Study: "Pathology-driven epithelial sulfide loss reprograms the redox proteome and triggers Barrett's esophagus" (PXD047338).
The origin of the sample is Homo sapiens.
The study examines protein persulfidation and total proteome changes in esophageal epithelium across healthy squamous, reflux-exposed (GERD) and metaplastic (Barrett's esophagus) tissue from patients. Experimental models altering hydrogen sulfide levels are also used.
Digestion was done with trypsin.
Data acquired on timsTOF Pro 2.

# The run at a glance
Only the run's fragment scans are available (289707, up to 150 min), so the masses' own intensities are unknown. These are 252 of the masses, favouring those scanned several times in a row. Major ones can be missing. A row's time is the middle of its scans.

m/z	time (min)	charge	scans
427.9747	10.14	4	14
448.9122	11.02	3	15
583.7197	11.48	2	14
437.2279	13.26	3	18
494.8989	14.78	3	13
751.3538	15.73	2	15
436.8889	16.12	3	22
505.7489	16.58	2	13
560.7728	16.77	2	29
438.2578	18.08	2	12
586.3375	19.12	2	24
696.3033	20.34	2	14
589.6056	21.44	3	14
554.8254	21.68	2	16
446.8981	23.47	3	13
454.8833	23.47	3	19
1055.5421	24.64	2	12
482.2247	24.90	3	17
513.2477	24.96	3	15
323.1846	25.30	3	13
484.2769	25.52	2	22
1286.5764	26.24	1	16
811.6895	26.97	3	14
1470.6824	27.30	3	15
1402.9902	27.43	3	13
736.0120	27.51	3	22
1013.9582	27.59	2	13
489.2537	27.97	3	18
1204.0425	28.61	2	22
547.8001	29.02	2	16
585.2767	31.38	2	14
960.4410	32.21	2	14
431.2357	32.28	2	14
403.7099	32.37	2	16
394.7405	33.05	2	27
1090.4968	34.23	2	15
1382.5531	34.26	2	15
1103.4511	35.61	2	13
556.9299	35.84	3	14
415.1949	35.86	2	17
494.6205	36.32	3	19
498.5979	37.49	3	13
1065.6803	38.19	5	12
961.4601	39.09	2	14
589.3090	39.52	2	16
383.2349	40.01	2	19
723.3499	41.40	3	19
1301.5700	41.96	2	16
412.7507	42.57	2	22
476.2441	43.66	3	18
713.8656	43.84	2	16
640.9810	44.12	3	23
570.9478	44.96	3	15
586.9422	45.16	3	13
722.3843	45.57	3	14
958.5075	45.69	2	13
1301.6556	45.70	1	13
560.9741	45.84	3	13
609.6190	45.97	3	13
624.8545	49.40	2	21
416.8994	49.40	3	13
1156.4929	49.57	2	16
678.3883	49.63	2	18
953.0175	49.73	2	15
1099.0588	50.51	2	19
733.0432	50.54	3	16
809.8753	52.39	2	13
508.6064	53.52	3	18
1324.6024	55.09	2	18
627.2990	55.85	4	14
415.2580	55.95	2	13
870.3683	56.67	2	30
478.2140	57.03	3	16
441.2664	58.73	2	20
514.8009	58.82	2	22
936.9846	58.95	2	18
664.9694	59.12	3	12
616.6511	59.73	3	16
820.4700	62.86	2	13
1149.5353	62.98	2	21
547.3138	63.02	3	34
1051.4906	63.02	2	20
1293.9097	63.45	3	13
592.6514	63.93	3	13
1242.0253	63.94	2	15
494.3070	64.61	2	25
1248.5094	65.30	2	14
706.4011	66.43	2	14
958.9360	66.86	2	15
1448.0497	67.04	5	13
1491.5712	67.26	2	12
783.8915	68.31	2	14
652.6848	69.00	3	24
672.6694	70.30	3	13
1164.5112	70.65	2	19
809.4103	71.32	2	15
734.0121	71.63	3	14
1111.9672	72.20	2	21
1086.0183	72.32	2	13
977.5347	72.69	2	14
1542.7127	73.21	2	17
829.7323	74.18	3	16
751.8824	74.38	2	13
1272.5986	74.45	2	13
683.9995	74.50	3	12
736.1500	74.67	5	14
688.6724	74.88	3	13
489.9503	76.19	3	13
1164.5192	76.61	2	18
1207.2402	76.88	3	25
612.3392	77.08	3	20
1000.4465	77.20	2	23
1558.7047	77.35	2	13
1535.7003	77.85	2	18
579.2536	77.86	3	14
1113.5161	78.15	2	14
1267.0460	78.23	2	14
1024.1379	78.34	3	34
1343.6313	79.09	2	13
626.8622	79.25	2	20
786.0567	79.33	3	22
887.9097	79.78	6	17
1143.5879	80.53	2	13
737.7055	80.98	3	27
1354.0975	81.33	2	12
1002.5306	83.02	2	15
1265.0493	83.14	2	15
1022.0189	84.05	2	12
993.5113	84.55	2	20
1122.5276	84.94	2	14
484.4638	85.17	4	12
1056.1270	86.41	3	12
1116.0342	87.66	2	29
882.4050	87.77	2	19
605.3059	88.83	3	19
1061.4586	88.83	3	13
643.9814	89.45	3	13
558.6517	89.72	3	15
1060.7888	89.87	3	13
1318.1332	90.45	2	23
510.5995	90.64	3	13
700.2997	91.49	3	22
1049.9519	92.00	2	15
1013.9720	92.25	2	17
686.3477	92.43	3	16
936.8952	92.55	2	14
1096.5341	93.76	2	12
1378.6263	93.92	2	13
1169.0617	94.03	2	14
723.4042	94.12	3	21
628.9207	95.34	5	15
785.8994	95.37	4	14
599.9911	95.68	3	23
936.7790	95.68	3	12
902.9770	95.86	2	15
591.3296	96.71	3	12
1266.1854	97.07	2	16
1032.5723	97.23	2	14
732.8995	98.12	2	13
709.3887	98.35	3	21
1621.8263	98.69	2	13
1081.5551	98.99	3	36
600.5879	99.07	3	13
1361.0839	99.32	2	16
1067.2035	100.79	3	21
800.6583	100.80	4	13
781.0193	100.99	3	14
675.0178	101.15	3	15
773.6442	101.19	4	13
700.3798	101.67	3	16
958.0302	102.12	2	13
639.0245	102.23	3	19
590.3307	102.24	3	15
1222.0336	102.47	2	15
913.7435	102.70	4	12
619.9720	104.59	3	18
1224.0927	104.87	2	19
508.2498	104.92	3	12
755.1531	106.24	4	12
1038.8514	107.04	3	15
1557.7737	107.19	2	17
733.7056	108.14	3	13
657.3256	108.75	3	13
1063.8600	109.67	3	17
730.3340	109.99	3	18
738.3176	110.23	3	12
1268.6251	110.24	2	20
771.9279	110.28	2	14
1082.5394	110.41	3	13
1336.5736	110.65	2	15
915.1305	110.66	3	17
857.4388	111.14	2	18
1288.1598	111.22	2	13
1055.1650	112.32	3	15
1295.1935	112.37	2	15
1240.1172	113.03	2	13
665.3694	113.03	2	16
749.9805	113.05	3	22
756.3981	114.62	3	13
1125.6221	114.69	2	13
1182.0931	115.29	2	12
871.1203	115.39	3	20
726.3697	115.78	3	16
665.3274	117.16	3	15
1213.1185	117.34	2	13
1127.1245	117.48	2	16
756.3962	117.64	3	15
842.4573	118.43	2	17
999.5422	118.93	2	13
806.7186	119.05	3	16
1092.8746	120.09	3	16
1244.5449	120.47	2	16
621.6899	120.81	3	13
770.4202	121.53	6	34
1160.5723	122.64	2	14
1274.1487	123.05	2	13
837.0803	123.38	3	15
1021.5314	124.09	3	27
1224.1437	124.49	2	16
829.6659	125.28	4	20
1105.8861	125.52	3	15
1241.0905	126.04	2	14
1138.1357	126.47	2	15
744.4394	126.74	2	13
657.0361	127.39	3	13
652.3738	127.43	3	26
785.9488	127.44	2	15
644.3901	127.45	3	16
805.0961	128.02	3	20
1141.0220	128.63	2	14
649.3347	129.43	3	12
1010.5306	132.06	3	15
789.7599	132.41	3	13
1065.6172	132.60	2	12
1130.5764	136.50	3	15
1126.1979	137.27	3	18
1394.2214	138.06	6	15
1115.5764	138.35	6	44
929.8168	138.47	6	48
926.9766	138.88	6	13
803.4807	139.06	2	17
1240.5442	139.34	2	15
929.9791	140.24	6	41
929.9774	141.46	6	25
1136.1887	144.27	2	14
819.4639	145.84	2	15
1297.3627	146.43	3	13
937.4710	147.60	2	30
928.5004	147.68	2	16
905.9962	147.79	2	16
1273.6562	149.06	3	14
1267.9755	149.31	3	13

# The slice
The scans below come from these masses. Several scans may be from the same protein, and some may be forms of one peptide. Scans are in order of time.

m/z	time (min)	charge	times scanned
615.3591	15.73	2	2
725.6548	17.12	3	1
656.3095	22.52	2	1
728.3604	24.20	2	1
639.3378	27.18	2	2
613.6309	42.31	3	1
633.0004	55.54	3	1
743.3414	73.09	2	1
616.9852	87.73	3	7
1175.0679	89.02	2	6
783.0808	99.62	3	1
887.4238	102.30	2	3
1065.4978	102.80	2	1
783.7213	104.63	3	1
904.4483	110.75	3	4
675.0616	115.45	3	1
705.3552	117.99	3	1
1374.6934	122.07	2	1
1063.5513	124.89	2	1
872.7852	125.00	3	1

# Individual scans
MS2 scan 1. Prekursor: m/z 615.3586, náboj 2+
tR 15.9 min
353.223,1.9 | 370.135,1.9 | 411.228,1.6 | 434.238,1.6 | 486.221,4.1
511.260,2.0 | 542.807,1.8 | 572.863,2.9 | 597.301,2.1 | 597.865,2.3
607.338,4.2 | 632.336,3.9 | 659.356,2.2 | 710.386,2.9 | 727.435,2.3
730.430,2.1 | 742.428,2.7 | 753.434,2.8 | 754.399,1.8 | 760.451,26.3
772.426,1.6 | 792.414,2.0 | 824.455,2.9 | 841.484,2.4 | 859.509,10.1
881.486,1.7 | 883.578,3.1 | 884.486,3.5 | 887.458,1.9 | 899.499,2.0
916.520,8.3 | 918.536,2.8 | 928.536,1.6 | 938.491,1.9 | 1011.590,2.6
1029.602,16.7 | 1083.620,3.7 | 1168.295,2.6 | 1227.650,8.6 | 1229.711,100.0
Interpreted peaks: 632.34 is y5; 859.51 is y7; 916.52 is y8; 1029.60 is y9; 727.44 is b7; 841.48 is b8; 1083.62 is b10; 742.43 is y6-H2O; 899.50 is y8-NH3; 1011.59 is y9-H2O; 353.22 is b4-H2O; 824.46 is b8-NH3; 938.49 is b9-NH3
Possible identities:
1) SLLGVKENNKK 0.99
From: RNA-binding protein with serine-rich domain 1 (RNPS1, Q15287)

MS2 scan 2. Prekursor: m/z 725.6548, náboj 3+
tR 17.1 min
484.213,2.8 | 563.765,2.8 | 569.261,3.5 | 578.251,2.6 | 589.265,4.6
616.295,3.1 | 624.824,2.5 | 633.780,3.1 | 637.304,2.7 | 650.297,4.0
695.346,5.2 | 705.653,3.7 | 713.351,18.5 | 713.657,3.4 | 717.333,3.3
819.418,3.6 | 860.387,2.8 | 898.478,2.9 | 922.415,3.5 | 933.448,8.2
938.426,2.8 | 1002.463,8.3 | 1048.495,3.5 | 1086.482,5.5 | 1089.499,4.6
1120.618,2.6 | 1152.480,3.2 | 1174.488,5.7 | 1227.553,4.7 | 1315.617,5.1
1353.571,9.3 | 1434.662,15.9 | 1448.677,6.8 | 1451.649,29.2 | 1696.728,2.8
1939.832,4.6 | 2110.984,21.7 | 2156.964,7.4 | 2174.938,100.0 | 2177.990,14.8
Interpreted peaks: 616.30 is y6; 713.35 is y7; 860.39 is y8; 1002.46 is y10; 1089.50 is y11; 1451.65 is y15; 637.30 is b5; 1086.48 is b10; 1696.73 is b16; 695.35 is y7-H2O; 717.33 is y15-H2O++; 484.21 is b9-H2O++; 578.25 is b11-H2O++; 1939.83 is b19-H2O
Possible identities:
1) YRPGYSSSSTSAAM[Oxidation]PHSSSAK 0.90
From: Palmitoyltransferase ZDHHC5 (ZDHHC5, Q9C0B5)

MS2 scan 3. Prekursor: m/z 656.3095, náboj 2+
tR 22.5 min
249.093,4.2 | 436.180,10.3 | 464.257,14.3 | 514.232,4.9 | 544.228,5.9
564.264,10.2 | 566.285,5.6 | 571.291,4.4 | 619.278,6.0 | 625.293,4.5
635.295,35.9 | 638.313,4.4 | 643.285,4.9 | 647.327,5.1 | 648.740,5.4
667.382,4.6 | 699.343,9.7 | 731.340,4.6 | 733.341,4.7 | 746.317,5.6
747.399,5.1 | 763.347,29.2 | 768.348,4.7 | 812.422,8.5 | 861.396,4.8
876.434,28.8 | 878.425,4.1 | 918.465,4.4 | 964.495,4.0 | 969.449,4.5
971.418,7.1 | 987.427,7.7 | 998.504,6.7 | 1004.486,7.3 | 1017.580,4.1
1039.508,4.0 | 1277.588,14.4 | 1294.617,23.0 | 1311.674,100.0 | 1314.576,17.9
Interpreted peaks: 564.26 is y4; 635.30 is y5; 763.35 is y6; 1004.49 is y8; 436.18 is b4; 876.43 is b8; 571.29 is y5-CH4SO; 746.32 is y6-NH3; 619.28 is y10-NH3++; 731.34 is b7-NH3
Possible identities:
1) GSYQLQAQM[Oxidation]NR 0.99
From: WD repeat-containing protein 13 (WDR13, Q9H1Z4)

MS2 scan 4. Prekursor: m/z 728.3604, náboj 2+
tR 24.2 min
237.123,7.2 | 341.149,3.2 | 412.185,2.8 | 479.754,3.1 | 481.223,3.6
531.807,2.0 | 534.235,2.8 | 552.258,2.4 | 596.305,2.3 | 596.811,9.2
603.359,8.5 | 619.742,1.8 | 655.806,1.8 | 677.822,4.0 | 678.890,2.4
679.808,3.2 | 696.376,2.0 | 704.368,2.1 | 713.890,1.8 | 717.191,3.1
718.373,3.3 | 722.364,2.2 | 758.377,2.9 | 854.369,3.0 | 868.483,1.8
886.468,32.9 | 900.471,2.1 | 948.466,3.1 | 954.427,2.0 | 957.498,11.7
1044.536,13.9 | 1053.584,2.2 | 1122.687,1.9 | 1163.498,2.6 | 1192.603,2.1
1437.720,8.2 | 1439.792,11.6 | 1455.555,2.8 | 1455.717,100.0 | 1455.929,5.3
Interpreted peaks: 603.36 is y5; 718.37 is y6; 886.47 is y8; 957.50 is y9; 1044.54 is y10; 596.31 is y11++; 412.19 is b3; 1163.50 is b11-H2O; 237.12 is a2; 1455.72 is prec
Possible identities:
1) TYFSAPAN[Deamidated]GRDKK 0.95
From: Collagen alpha-6(VI) chain (COL6A6, A6NMZ7)

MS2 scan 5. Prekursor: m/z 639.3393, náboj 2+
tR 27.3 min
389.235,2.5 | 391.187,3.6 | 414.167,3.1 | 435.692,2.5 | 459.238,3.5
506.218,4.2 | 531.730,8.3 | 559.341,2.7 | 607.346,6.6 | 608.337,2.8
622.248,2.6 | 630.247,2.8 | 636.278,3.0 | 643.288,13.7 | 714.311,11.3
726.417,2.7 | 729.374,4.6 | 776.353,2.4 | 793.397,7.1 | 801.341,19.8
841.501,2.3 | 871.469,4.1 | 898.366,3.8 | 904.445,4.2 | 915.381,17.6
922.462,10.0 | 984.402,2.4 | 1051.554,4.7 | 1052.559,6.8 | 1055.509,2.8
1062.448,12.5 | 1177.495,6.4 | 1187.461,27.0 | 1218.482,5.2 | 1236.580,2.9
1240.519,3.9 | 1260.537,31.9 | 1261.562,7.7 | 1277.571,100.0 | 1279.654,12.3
Interpreted peaks: 389.24 is y3; 559.34 is y5; 793.40 is y7; 922.46 is y8; 904.45 is y8-H2O; 607.35 is prec-CH4SO++
Possible identities:
1) NLKESM[Oxidation]AVLEK 0.90
From: Calcium-binding protein 39 (CAB39, Q9Y376)

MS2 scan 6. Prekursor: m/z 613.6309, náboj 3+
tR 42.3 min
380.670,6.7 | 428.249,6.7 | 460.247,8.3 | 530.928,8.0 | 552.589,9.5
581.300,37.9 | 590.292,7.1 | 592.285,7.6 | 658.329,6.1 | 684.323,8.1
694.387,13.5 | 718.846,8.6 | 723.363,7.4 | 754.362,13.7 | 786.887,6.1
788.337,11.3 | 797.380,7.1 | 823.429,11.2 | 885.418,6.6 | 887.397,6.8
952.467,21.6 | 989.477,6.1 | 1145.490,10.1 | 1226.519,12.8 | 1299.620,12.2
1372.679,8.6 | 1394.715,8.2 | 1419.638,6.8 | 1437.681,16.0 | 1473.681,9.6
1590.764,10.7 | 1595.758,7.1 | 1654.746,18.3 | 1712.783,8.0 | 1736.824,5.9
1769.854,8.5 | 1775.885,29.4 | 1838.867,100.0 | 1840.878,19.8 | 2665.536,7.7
Interpreted peaks: 581.30 is y4; 694.39 is y5; 823.43 is y6; 952.47 is y7; 1299.62 is y10; 718.85 is y11++; 754.36 is y12++; 1654.75 is y13; 788.34 is b7; 887.40 is b8; 1145.49 is b10; 1372.68 is y11-CH4SO; 1419.64 is y11-NH3; 1838.87 is prec
Possible identities:
1) AIM[Oxidation]AHM[Oxidation]TVEEIYKDR 0.99
From: Flotillin-1 (FLOT1, O75955)

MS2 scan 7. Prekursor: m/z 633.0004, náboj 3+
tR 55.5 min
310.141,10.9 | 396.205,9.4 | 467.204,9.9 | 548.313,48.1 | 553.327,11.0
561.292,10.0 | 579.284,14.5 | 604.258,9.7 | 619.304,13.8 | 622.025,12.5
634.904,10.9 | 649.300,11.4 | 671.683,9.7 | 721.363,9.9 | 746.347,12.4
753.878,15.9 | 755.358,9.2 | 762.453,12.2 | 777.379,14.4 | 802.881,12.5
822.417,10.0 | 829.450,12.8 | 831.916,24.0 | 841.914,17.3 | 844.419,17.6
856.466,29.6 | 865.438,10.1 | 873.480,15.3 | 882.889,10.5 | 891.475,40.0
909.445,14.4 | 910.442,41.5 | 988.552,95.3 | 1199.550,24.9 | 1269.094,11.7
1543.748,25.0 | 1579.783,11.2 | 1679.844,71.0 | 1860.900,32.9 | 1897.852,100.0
Interpreted peaks: 548.31 is y4; 762.45 is y6; 891.48 is y7; 988.55 is y8; 856.47 is y15++; 721.36 is b7; 822.42 is b8; 909.45 is b9; 873.48 is y7-H2O
Possible identities:
1) GQGPRPQTSPETLPLYR 0.90
From: ADAMTS-like protein 4 (ADAMTSL4, Q6UY14)

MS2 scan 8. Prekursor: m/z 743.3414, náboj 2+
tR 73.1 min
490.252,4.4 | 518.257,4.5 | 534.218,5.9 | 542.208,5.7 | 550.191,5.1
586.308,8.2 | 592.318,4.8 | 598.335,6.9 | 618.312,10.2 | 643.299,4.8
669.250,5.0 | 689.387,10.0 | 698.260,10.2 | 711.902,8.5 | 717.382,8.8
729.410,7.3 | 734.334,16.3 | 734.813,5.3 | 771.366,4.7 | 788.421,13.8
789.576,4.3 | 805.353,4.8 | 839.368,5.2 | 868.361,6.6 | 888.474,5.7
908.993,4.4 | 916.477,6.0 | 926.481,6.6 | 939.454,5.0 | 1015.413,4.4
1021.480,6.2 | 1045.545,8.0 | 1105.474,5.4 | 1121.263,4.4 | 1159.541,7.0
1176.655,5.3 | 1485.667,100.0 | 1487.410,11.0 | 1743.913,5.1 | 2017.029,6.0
Interpreted peaks: 490.25 is y4; 618.31 is y5; 717.38 is y6; 788.42 is y7; 916.48 is y8; 1045.55 is y9; 698.26 is b6; 868.36 is b8; 734.33 is prec-H2O++; 734.81 is prec-NH3++; 1485.67 is prec
Possible identities:
1) SSEIEQAVQSLDR, carrying an aluminium ion in place of three protons (+23.958 Da) at an undetermined site 0.40
From: Actin-related protein 2/3 complex subunit 5-like protein (ARPC5L, Q9BPX5), if the peptide is right

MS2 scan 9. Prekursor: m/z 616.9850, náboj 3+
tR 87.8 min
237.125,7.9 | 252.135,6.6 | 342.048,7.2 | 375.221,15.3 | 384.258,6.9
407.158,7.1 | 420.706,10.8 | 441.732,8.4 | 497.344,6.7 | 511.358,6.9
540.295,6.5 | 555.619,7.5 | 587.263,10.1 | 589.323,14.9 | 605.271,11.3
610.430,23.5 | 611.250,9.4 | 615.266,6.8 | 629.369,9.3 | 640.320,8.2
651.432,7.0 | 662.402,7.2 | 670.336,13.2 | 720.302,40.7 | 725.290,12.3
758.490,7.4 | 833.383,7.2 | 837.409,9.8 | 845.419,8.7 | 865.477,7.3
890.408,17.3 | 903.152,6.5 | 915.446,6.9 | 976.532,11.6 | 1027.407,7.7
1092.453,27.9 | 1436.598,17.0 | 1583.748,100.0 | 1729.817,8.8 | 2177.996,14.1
Interpreted peaks: 375.22 is y3; 605.27 is y5; 720.30 is y6; 833.38 is y7; 890.41 is y8; 1092.45 is y10; 384.26 is b4; 497.34 is b5; 610.43 is b6; 587.26 is y5-H2O
Possible identities:
1) GKVVLLFSDGLDDDVEK 0.99
From: Collagen alpha-6(VI) chain (COL6A6, A6NMZ7)

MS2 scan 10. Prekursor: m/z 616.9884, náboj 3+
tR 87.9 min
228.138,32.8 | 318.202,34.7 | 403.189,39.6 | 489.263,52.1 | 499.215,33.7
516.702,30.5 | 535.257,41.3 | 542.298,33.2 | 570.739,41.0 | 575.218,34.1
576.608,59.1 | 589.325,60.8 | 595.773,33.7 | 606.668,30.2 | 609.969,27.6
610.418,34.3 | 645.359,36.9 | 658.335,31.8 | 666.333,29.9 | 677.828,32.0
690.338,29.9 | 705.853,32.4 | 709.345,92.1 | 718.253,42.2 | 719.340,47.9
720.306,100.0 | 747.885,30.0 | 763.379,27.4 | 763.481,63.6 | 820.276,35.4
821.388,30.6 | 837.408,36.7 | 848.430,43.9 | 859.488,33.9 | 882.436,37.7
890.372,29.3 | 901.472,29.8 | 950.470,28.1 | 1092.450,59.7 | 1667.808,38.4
The same precursor as scan 9 and at about the same time. The peaks in common include that scan's b6, y6 and y10.
Interpreted peaks: 720.31 is y6; 1092.45 is y10; 610.42 is b6
Possible identities:
1) GKVVLLFSDGLDDDVEK 0.60
From: Collagen alpha-6(VI) chain (COL6A6, A6NMZ7), if the peptide is right

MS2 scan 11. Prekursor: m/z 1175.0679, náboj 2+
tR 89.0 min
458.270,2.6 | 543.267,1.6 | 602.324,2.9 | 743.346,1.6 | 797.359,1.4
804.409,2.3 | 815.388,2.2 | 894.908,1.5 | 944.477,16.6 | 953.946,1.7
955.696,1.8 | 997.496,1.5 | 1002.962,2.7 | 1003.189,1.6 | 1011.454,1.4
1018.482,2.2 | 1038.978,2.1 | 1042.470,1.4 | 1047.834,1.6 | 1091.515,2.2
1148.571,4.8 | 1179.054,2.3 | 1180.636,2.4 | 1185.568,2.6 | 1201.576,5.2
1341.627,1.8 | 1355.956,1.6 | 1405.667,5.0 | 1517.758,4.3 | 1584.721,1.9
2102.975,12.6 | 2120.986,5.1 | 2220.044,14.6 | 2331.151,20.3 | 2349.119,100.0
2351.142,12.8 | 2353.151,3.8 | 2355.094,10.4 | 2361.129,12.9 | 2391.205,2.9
Interpreted peaks: 944.48 is y8; 1091.52 is y9; 1341.63 is y11; 1405.67 is b11; 815.39 is b13-H2O++; 2349.12 is prec
Possible identities:
1) LTRNVT[Phospho]KDHIM[Oxidation]EIFSTYGK 0.20
2) LT[Phospho]RNVTKDHIM[Oxidation]EIFSTYGK 0.10
Positional isomers that this scan does not fully resolve.
From: RNA-binding protein with serine-rich domain 1 (RNPS1, Q15287), if the peptide is right

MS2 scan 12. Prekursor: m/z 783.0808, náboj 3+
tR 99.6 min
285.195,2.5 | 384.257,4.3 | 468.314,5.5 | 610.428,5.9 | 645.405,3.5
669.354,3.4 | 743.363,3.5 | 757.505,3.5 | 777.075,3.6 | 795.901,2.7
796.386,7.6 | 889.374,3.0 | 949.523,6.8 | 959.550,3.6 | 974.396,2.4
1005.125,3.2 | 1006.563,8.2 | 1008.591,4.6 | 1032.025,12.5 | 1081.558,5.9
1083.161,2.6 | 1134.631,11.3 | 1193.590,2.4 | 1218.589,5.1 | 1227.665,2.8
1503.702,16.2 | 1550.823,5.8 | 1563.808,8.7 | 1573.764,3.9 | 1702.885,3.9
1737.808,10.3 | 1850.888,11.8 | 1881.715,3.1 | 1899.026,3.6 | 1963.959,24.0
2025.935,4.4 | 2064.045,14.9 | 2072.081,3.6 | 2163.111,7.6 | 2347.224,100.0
Relative to scan 9, the neutral mass is about 498.29 Da heavier. Shared peaks include scan 9's b4 and b6. Moved by the same mass: that scan's y6 to 1218.59 (y10 here).
Interpreted peaks: 645.41 is y5; 1218.59 is y10; 1503.70 is y13; 1737.81 is y15; 1850.89 is y16; 1963.96 is y17; 1032.03 is y18++; 1081.56 is y19++; 285.20 is b3; 384.26 is b4; 610.43 is b6; 757.51 is b7; 959.55 is b9; 1702.89 is b16; 743.36 is y13-H2O++; 1227.67 is b12-NH3; 777.08 is prec-H2O+++; 2347.22 is prec
Possible identities:
1) GKVVLLFSDGLDDDVEKLEQK 0.99
From: Collagen alpha-6(VI) chain (COL6A6, A6NMZ7)

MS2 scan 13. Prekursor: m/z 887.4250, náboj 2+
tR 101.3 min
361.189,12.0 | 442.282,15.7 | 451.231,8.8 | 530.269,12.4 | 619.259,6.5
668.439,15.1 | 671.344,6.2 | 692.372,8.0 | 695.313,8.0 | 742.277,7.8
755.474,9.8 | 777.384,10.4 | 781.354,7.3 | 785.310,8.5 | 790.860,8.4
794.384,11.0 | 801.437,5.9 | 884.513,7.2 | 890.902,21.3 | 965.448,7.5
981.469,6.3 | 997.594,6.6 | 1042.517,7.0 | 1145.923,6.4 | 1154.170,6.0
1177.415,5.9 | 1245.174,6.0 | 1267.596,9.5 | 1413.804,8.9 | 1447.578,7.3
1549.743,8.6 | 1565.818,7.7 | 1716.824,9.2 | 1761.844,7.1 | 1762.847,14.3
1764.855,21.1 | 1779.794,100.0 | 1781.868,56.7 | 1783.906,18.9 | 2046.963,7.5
Interpreted peaks: 451.23 is y3; 981.47 is b9; 777.38 is y13-H2O++
Possible identities:
1) AMGIM[Oxidation]NSFLNDIFER 0.45
2) AM[Oxidation]GIMNSFLNDIFER 0.15
3) WEVEKHGNEVSGSTSK 0.05
From: Putative histone H2B type 2-C (H2BC20P, Q6DN03) (or a close relative), if the peptide is right

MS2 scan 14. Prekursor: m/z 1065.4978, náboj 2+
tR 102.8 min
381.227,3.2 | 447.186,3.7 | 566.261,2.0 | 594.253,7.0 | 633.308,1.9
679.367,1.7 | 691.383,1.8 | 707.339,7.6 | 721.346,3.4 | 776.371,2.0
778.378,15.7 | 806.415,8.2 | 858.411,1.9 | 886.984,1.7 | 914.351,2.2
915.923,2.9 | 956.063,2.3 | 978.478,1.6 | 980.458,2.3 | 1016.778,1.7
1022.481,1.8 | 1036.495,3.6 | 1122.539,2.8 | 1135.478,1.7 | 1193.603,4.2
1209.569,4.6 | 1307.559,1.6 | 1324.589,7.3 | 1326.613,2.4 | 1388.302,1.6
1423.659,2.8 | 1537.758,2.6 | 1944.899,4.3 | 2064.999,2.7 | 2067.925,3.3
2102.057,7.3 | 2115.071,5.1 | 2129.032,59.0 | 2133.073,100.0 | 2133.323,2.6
Interpreted peaks: 721.35 is y6; 778.38 is y7; 978.48 is y9; 1122.54 is y11; 1209.57 is y12; 1324.59 is y13; 1423.66 is y14; 915.92 is y17++; 447.19 is b4; 594.25 is b5; 707.34 is b6; 806.42 is b7; 1307.56 is y13-NH3; 566.26 is a5
Possible identities:
1) ADIM[Oxidation]FLVDSSGSIGPENFSK 0.99
From: Collagen alpha-6(VI) chain (COL6A6, A6NMZ7)

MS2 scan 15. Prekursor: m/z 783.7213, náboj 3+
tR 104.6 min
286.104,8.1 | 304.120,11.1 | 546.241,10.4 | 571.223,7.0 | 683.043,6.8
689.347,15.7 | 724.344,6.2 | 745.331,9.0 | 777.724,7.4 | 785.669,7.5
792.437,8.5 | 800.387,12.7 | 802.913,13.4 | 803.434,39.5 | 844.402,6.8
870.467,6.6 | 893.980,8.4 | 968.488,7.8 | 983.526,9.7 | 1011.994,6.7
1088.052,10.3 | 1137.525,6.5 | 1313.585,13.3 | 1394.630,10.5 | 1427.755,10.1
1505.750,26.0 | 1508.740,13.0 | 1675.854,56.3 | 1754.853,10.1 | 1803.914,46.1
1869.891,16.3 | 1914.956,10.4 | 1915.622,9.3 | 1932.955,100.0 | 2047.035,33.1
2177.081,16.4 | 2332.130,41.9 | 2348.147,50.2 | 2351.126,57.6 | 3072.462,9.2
Interpreted peaks: 689.35 is y12++; 1505.75 is y13; 802.91 is y14++; 1675.85 is y15; 1803.91 is y16; 1932.96 is y17; 1088.05 is y19++; 546.24 is b5; 745.33 is b7; 844.40 is b8; 1914.96 is y17-H2O; 286.10 is b3-H2O
Possible identities:
1) SSEIEQAVQSLDRN[Deamidated]GVDLLM[Oxidation]K 0.75
From: Actin-related protein 2/3 complex subunit 5-like protein (ARPC5L, Q9BPX5), if the peptide is right

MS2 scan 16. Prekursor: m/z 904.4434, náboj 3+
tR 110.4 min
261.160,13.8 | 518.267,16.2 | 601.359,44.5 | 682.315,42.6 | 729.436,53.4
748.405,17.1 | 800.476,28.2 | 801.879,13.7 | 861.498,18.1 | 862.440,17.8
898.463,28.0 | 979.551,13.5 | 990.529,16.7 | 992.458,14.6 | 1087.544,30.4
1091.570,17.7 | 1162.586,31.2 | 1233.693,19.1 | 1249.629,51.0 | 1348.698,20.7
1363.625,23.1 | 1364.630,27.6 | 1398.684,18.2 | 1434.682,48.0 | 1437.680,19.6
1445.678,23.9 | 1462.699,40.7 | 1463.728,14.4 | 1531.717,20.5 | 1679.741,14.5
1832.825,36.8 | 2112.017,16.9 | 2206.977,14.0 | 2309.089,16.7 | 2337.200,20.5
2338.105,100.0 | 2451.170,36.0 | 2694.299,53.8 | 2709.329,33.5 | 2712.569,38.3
Interpreted peaks: 261.16 is y2; 601.36 is y5; 748.41 is y6; 861.50 is y7; 990.53 is y8; 1091.57 is y9; 1162.59 is y10; 1249.63 is y11; 1348.70 is y12; 729.44 is b6; 800.48 is b7; 1087.54 is b10; 1363.63 is b12; 682.32 is b12++; 1462.70 is b13; 2338.11 is b21; 2451.17 is b22; 1445.68 is b13-NH3; 1531.72 is b14-H2O; 801.88 is b15-H2O++; 1832.83 is b17-H2O; 2206.98 is b20-H2O; 898.46 is prec-H2O+++; 1364.63 is b12 iso1
Possible identities:
1) RLFAQLAGDDM[Oxidation]EVSATELM[Oxidation]NILNK 0.99
From: Calpain small subunit 1 (CAPNS1, P04632)

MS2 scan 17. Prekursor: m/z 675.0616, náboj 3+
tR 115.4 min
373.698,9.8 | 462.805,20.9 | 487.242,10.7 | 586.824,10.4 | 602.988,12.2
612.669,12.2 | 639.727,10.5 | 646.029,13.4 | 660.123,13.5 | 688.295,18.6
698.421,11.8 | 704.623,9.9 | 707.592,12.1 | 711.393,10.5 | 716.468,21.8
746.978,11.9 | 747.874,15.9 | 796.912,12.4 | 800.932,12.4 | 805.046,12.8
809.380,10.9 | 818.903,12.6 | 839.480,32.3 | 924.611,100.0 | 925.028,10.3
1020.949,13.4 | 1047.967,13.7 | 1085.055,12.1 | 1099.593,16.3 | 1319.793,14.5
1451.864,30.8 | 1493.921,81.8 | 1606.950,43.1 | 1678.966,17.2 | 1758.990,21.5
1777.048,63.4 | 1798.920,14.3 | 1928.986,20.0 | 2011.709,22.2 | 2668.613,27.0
Interpreted peaks: 924.61 is y8; 462.81 is y8++; 698.42 is y12++; 1606.95 is y14; 1777.05 is y16; 1099.59 is b10
Possible identities:
1) VFVANPNKTQPILDILLK 0.60
From: Calcium-binding protein 39 (CAB39, Q9Y376), if the peptide is right

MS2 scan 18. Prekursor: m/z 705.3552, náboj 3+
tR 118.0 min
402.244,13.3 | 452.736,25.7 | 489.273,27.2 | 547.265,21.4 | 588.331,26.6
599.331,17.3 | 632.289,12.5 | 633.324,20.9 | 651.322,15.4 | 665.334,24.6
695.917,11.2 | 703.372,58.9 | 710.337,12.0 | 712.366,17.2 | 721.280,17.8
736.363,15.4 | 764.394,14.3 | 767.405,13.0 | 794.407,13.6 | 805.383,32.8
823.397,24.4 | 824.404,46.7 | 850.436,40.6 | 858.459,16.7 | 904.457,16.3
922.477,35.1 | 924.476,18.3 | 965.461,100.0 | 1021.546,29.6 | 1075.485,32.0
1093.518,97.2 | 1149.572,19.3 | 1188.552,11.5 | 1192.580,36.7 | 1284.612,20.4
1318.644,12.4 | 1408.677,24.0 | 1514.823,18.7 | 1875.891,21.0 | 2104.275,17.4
Interpreted peaks: 402.24 is y3; 489.27 is y4; 703.37 is y6; 850.44 is y7; 965.46 is y8; 1093.52 is y9; 547.27 is y9++; 1192.58 is y10; 665.33 is b5; 736.36 is b6; 823.40 is b7; 922.48 is b8; 1021.55 is b9; 1149.57 is b10; 805.38 is b7-H2O; 904.46 is b8-H2O; 452.74 is b8-H2O++
Possible identities:
1) M[Oxidation]KEFLASVVQDFDVSLNR 0.99
From: Collagen alpha-6(VI) chain (COL6A6, A6NMZ7)

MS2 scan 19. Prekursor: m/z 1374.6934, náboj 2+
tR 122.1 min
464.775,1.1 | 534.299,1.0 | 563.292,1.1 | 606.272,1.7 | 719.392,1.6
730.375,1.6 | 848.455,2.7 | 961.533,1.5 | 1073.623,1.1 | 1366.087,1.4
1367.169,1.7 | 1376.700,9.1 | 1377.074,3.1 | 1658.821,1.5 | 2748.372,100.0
Interpreted peaks: 719.39 is y7; 1073.62 is y10; 730.38 is b7-H2O
Possible identities:
1) GIDIYSVGIGDVDDQQLIQITGTAEK 0.60
From: Collagen alpha-6(VI) chain (COL6A6, A6NMZ7), if the peptide is right

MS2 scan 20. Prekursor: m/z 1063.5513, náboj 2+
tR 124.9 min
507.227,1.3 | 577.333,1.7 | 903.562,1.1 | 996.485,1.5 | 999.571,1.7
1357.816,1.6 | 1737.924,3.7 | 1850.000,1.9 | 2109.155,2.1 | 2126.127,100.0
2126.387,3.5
Interpreted peaks: 903.56 is y8; 1357.82 is y12; 1850.00 is y16; 996.49 is b8; 999.57 is y9-H2O; 2126.13 is prec
Possible identities:
1) FEIYSENILNSLKDITVK 0.60
From: Collagen alpha-6(VI) chain (COL6A6, A6NMZ7), if the peptide is right

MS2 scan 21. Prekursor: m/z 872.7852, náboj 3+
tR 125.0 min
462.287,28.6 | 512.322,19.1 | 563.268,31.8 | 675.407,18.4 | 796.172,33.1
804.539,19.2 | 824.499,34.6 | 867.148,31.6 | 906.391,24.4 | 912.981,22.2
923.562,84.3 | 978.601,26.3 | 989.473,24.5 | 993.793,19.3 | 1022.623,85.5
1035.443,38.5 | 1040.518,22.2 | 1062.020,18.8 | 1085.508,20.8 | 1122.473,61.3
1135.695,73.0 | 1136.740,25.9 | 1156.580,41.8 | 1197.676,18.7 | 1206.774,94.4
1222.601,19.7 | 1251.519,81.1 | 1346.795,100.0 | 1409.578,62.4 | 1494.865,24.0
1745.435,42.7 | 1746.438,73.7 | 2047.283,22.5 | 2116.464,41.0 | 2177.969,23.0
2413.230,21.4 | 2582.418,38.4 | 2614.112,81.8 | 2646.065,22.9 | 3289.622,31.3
Interpreted peaks: 563.27 is y5; 906.39 is y8; 1035.44 is y9; 1122.47 is y10; 1251.52 is y11; 1409.58 is y13; 824.50 is b7; 923.56 is b8; 462.29 is b8++; 1022.62 is b9; 1135.70 is b10; 1206.77 is b11; 912.98 is b17++; 1346.80 is b13-H2O
Possible identities:
1) KQFPPILVVLASAESEDEVEEASK at M+1 0.90
From: Collagen alpha-5(VI) chain (COL6A5, A8TX70)

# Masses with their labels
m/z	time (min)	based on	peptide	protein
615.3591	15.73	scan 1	SLLGVKENNKK	RNPS1
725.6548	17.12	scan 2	YRPGYSSSSTSAAM[Oxidation]PHSSSAK	ZDHHC5
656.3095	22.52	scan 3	GSYQLQAQM[Oxidation]NR	WDR13
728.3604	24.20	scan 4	TYFSAPAN[Deamidated]GRDKK	COL6A6
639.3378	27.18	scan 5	NLKESM[Oxidation]AVLEK	CAB39
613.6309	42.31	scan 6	AIM[Oxidation]AHM[Oxidation]TVEEIYKDR	FLOT1
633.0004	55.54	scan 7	GQGPRPQTSPETLPLYR	ADAMTSL4
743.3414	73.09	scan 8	SSEIEQAVQSLDR with an aluminium ion in place of three protons (+23.958 Da); the site is not settled (only a guess)	ARPC5L, if the peptide is right
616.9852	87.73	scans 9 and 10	GKVVLLFSDGLDDDVEK	COL6A6
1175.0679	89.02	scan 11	LTRNVT[Phospho]KDHIM[Oxidation]EIFSTYGK (only a guess)	RNPS1, if the peptide is right
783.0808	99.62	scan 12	GKVVLLFSDGLDDDVEKLEQK	COL6A6
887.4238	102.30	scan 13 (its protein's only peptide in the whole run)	AMGIM[Oxidation]NSFLNDIFER (only a guess)	H2BC20P (or a close relative), if the peptide is right (rests on one peptide)
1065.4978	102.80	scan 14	ADIM[Oxidation]FLVDSSGSIGPENFSK	COL6A6
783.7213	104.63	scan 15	SSEIEQAVQSLDRN[Deamidated]GVDLLM[Oxidation]K (uncertain)	ARPC5L, if the peptide is right
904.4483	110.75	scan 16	RLFAQLAGDDM[Oxidation]EVSATELM[Oxidation]NILNK	CAPNS1
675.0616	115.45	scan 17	VFVANPNKTQPILDILLK (uncertain)	CAB39, if the peptide is right
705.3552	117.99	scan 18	M[Oxidation]KEFLASVVQDFDVSLNR	COL6A6
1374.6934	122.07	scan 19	GIDIYSVGIGDVDDQQLIQITGTAEK (uncertain)	COL6A6, if the peptide is right
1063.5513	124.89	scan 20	FEIYSENILNSLKDITVK (uncertain)	COL6A6, if the peptide is right
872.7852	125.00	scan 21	KQFPPILVVLASAESEDEVEEASK at M+1	COL6A5

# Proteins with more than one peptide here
- Scans 4, 9, 12, 14 and 18: 5 peptides of Collagen alpha-6(VI) chain (COL6A6, A6NMZ7). These scans cover residues 117-129, 621-640, 1019-1036 and 1296-1316 of its 2263 residues. Scans 10, 19 and 20 may belong here too.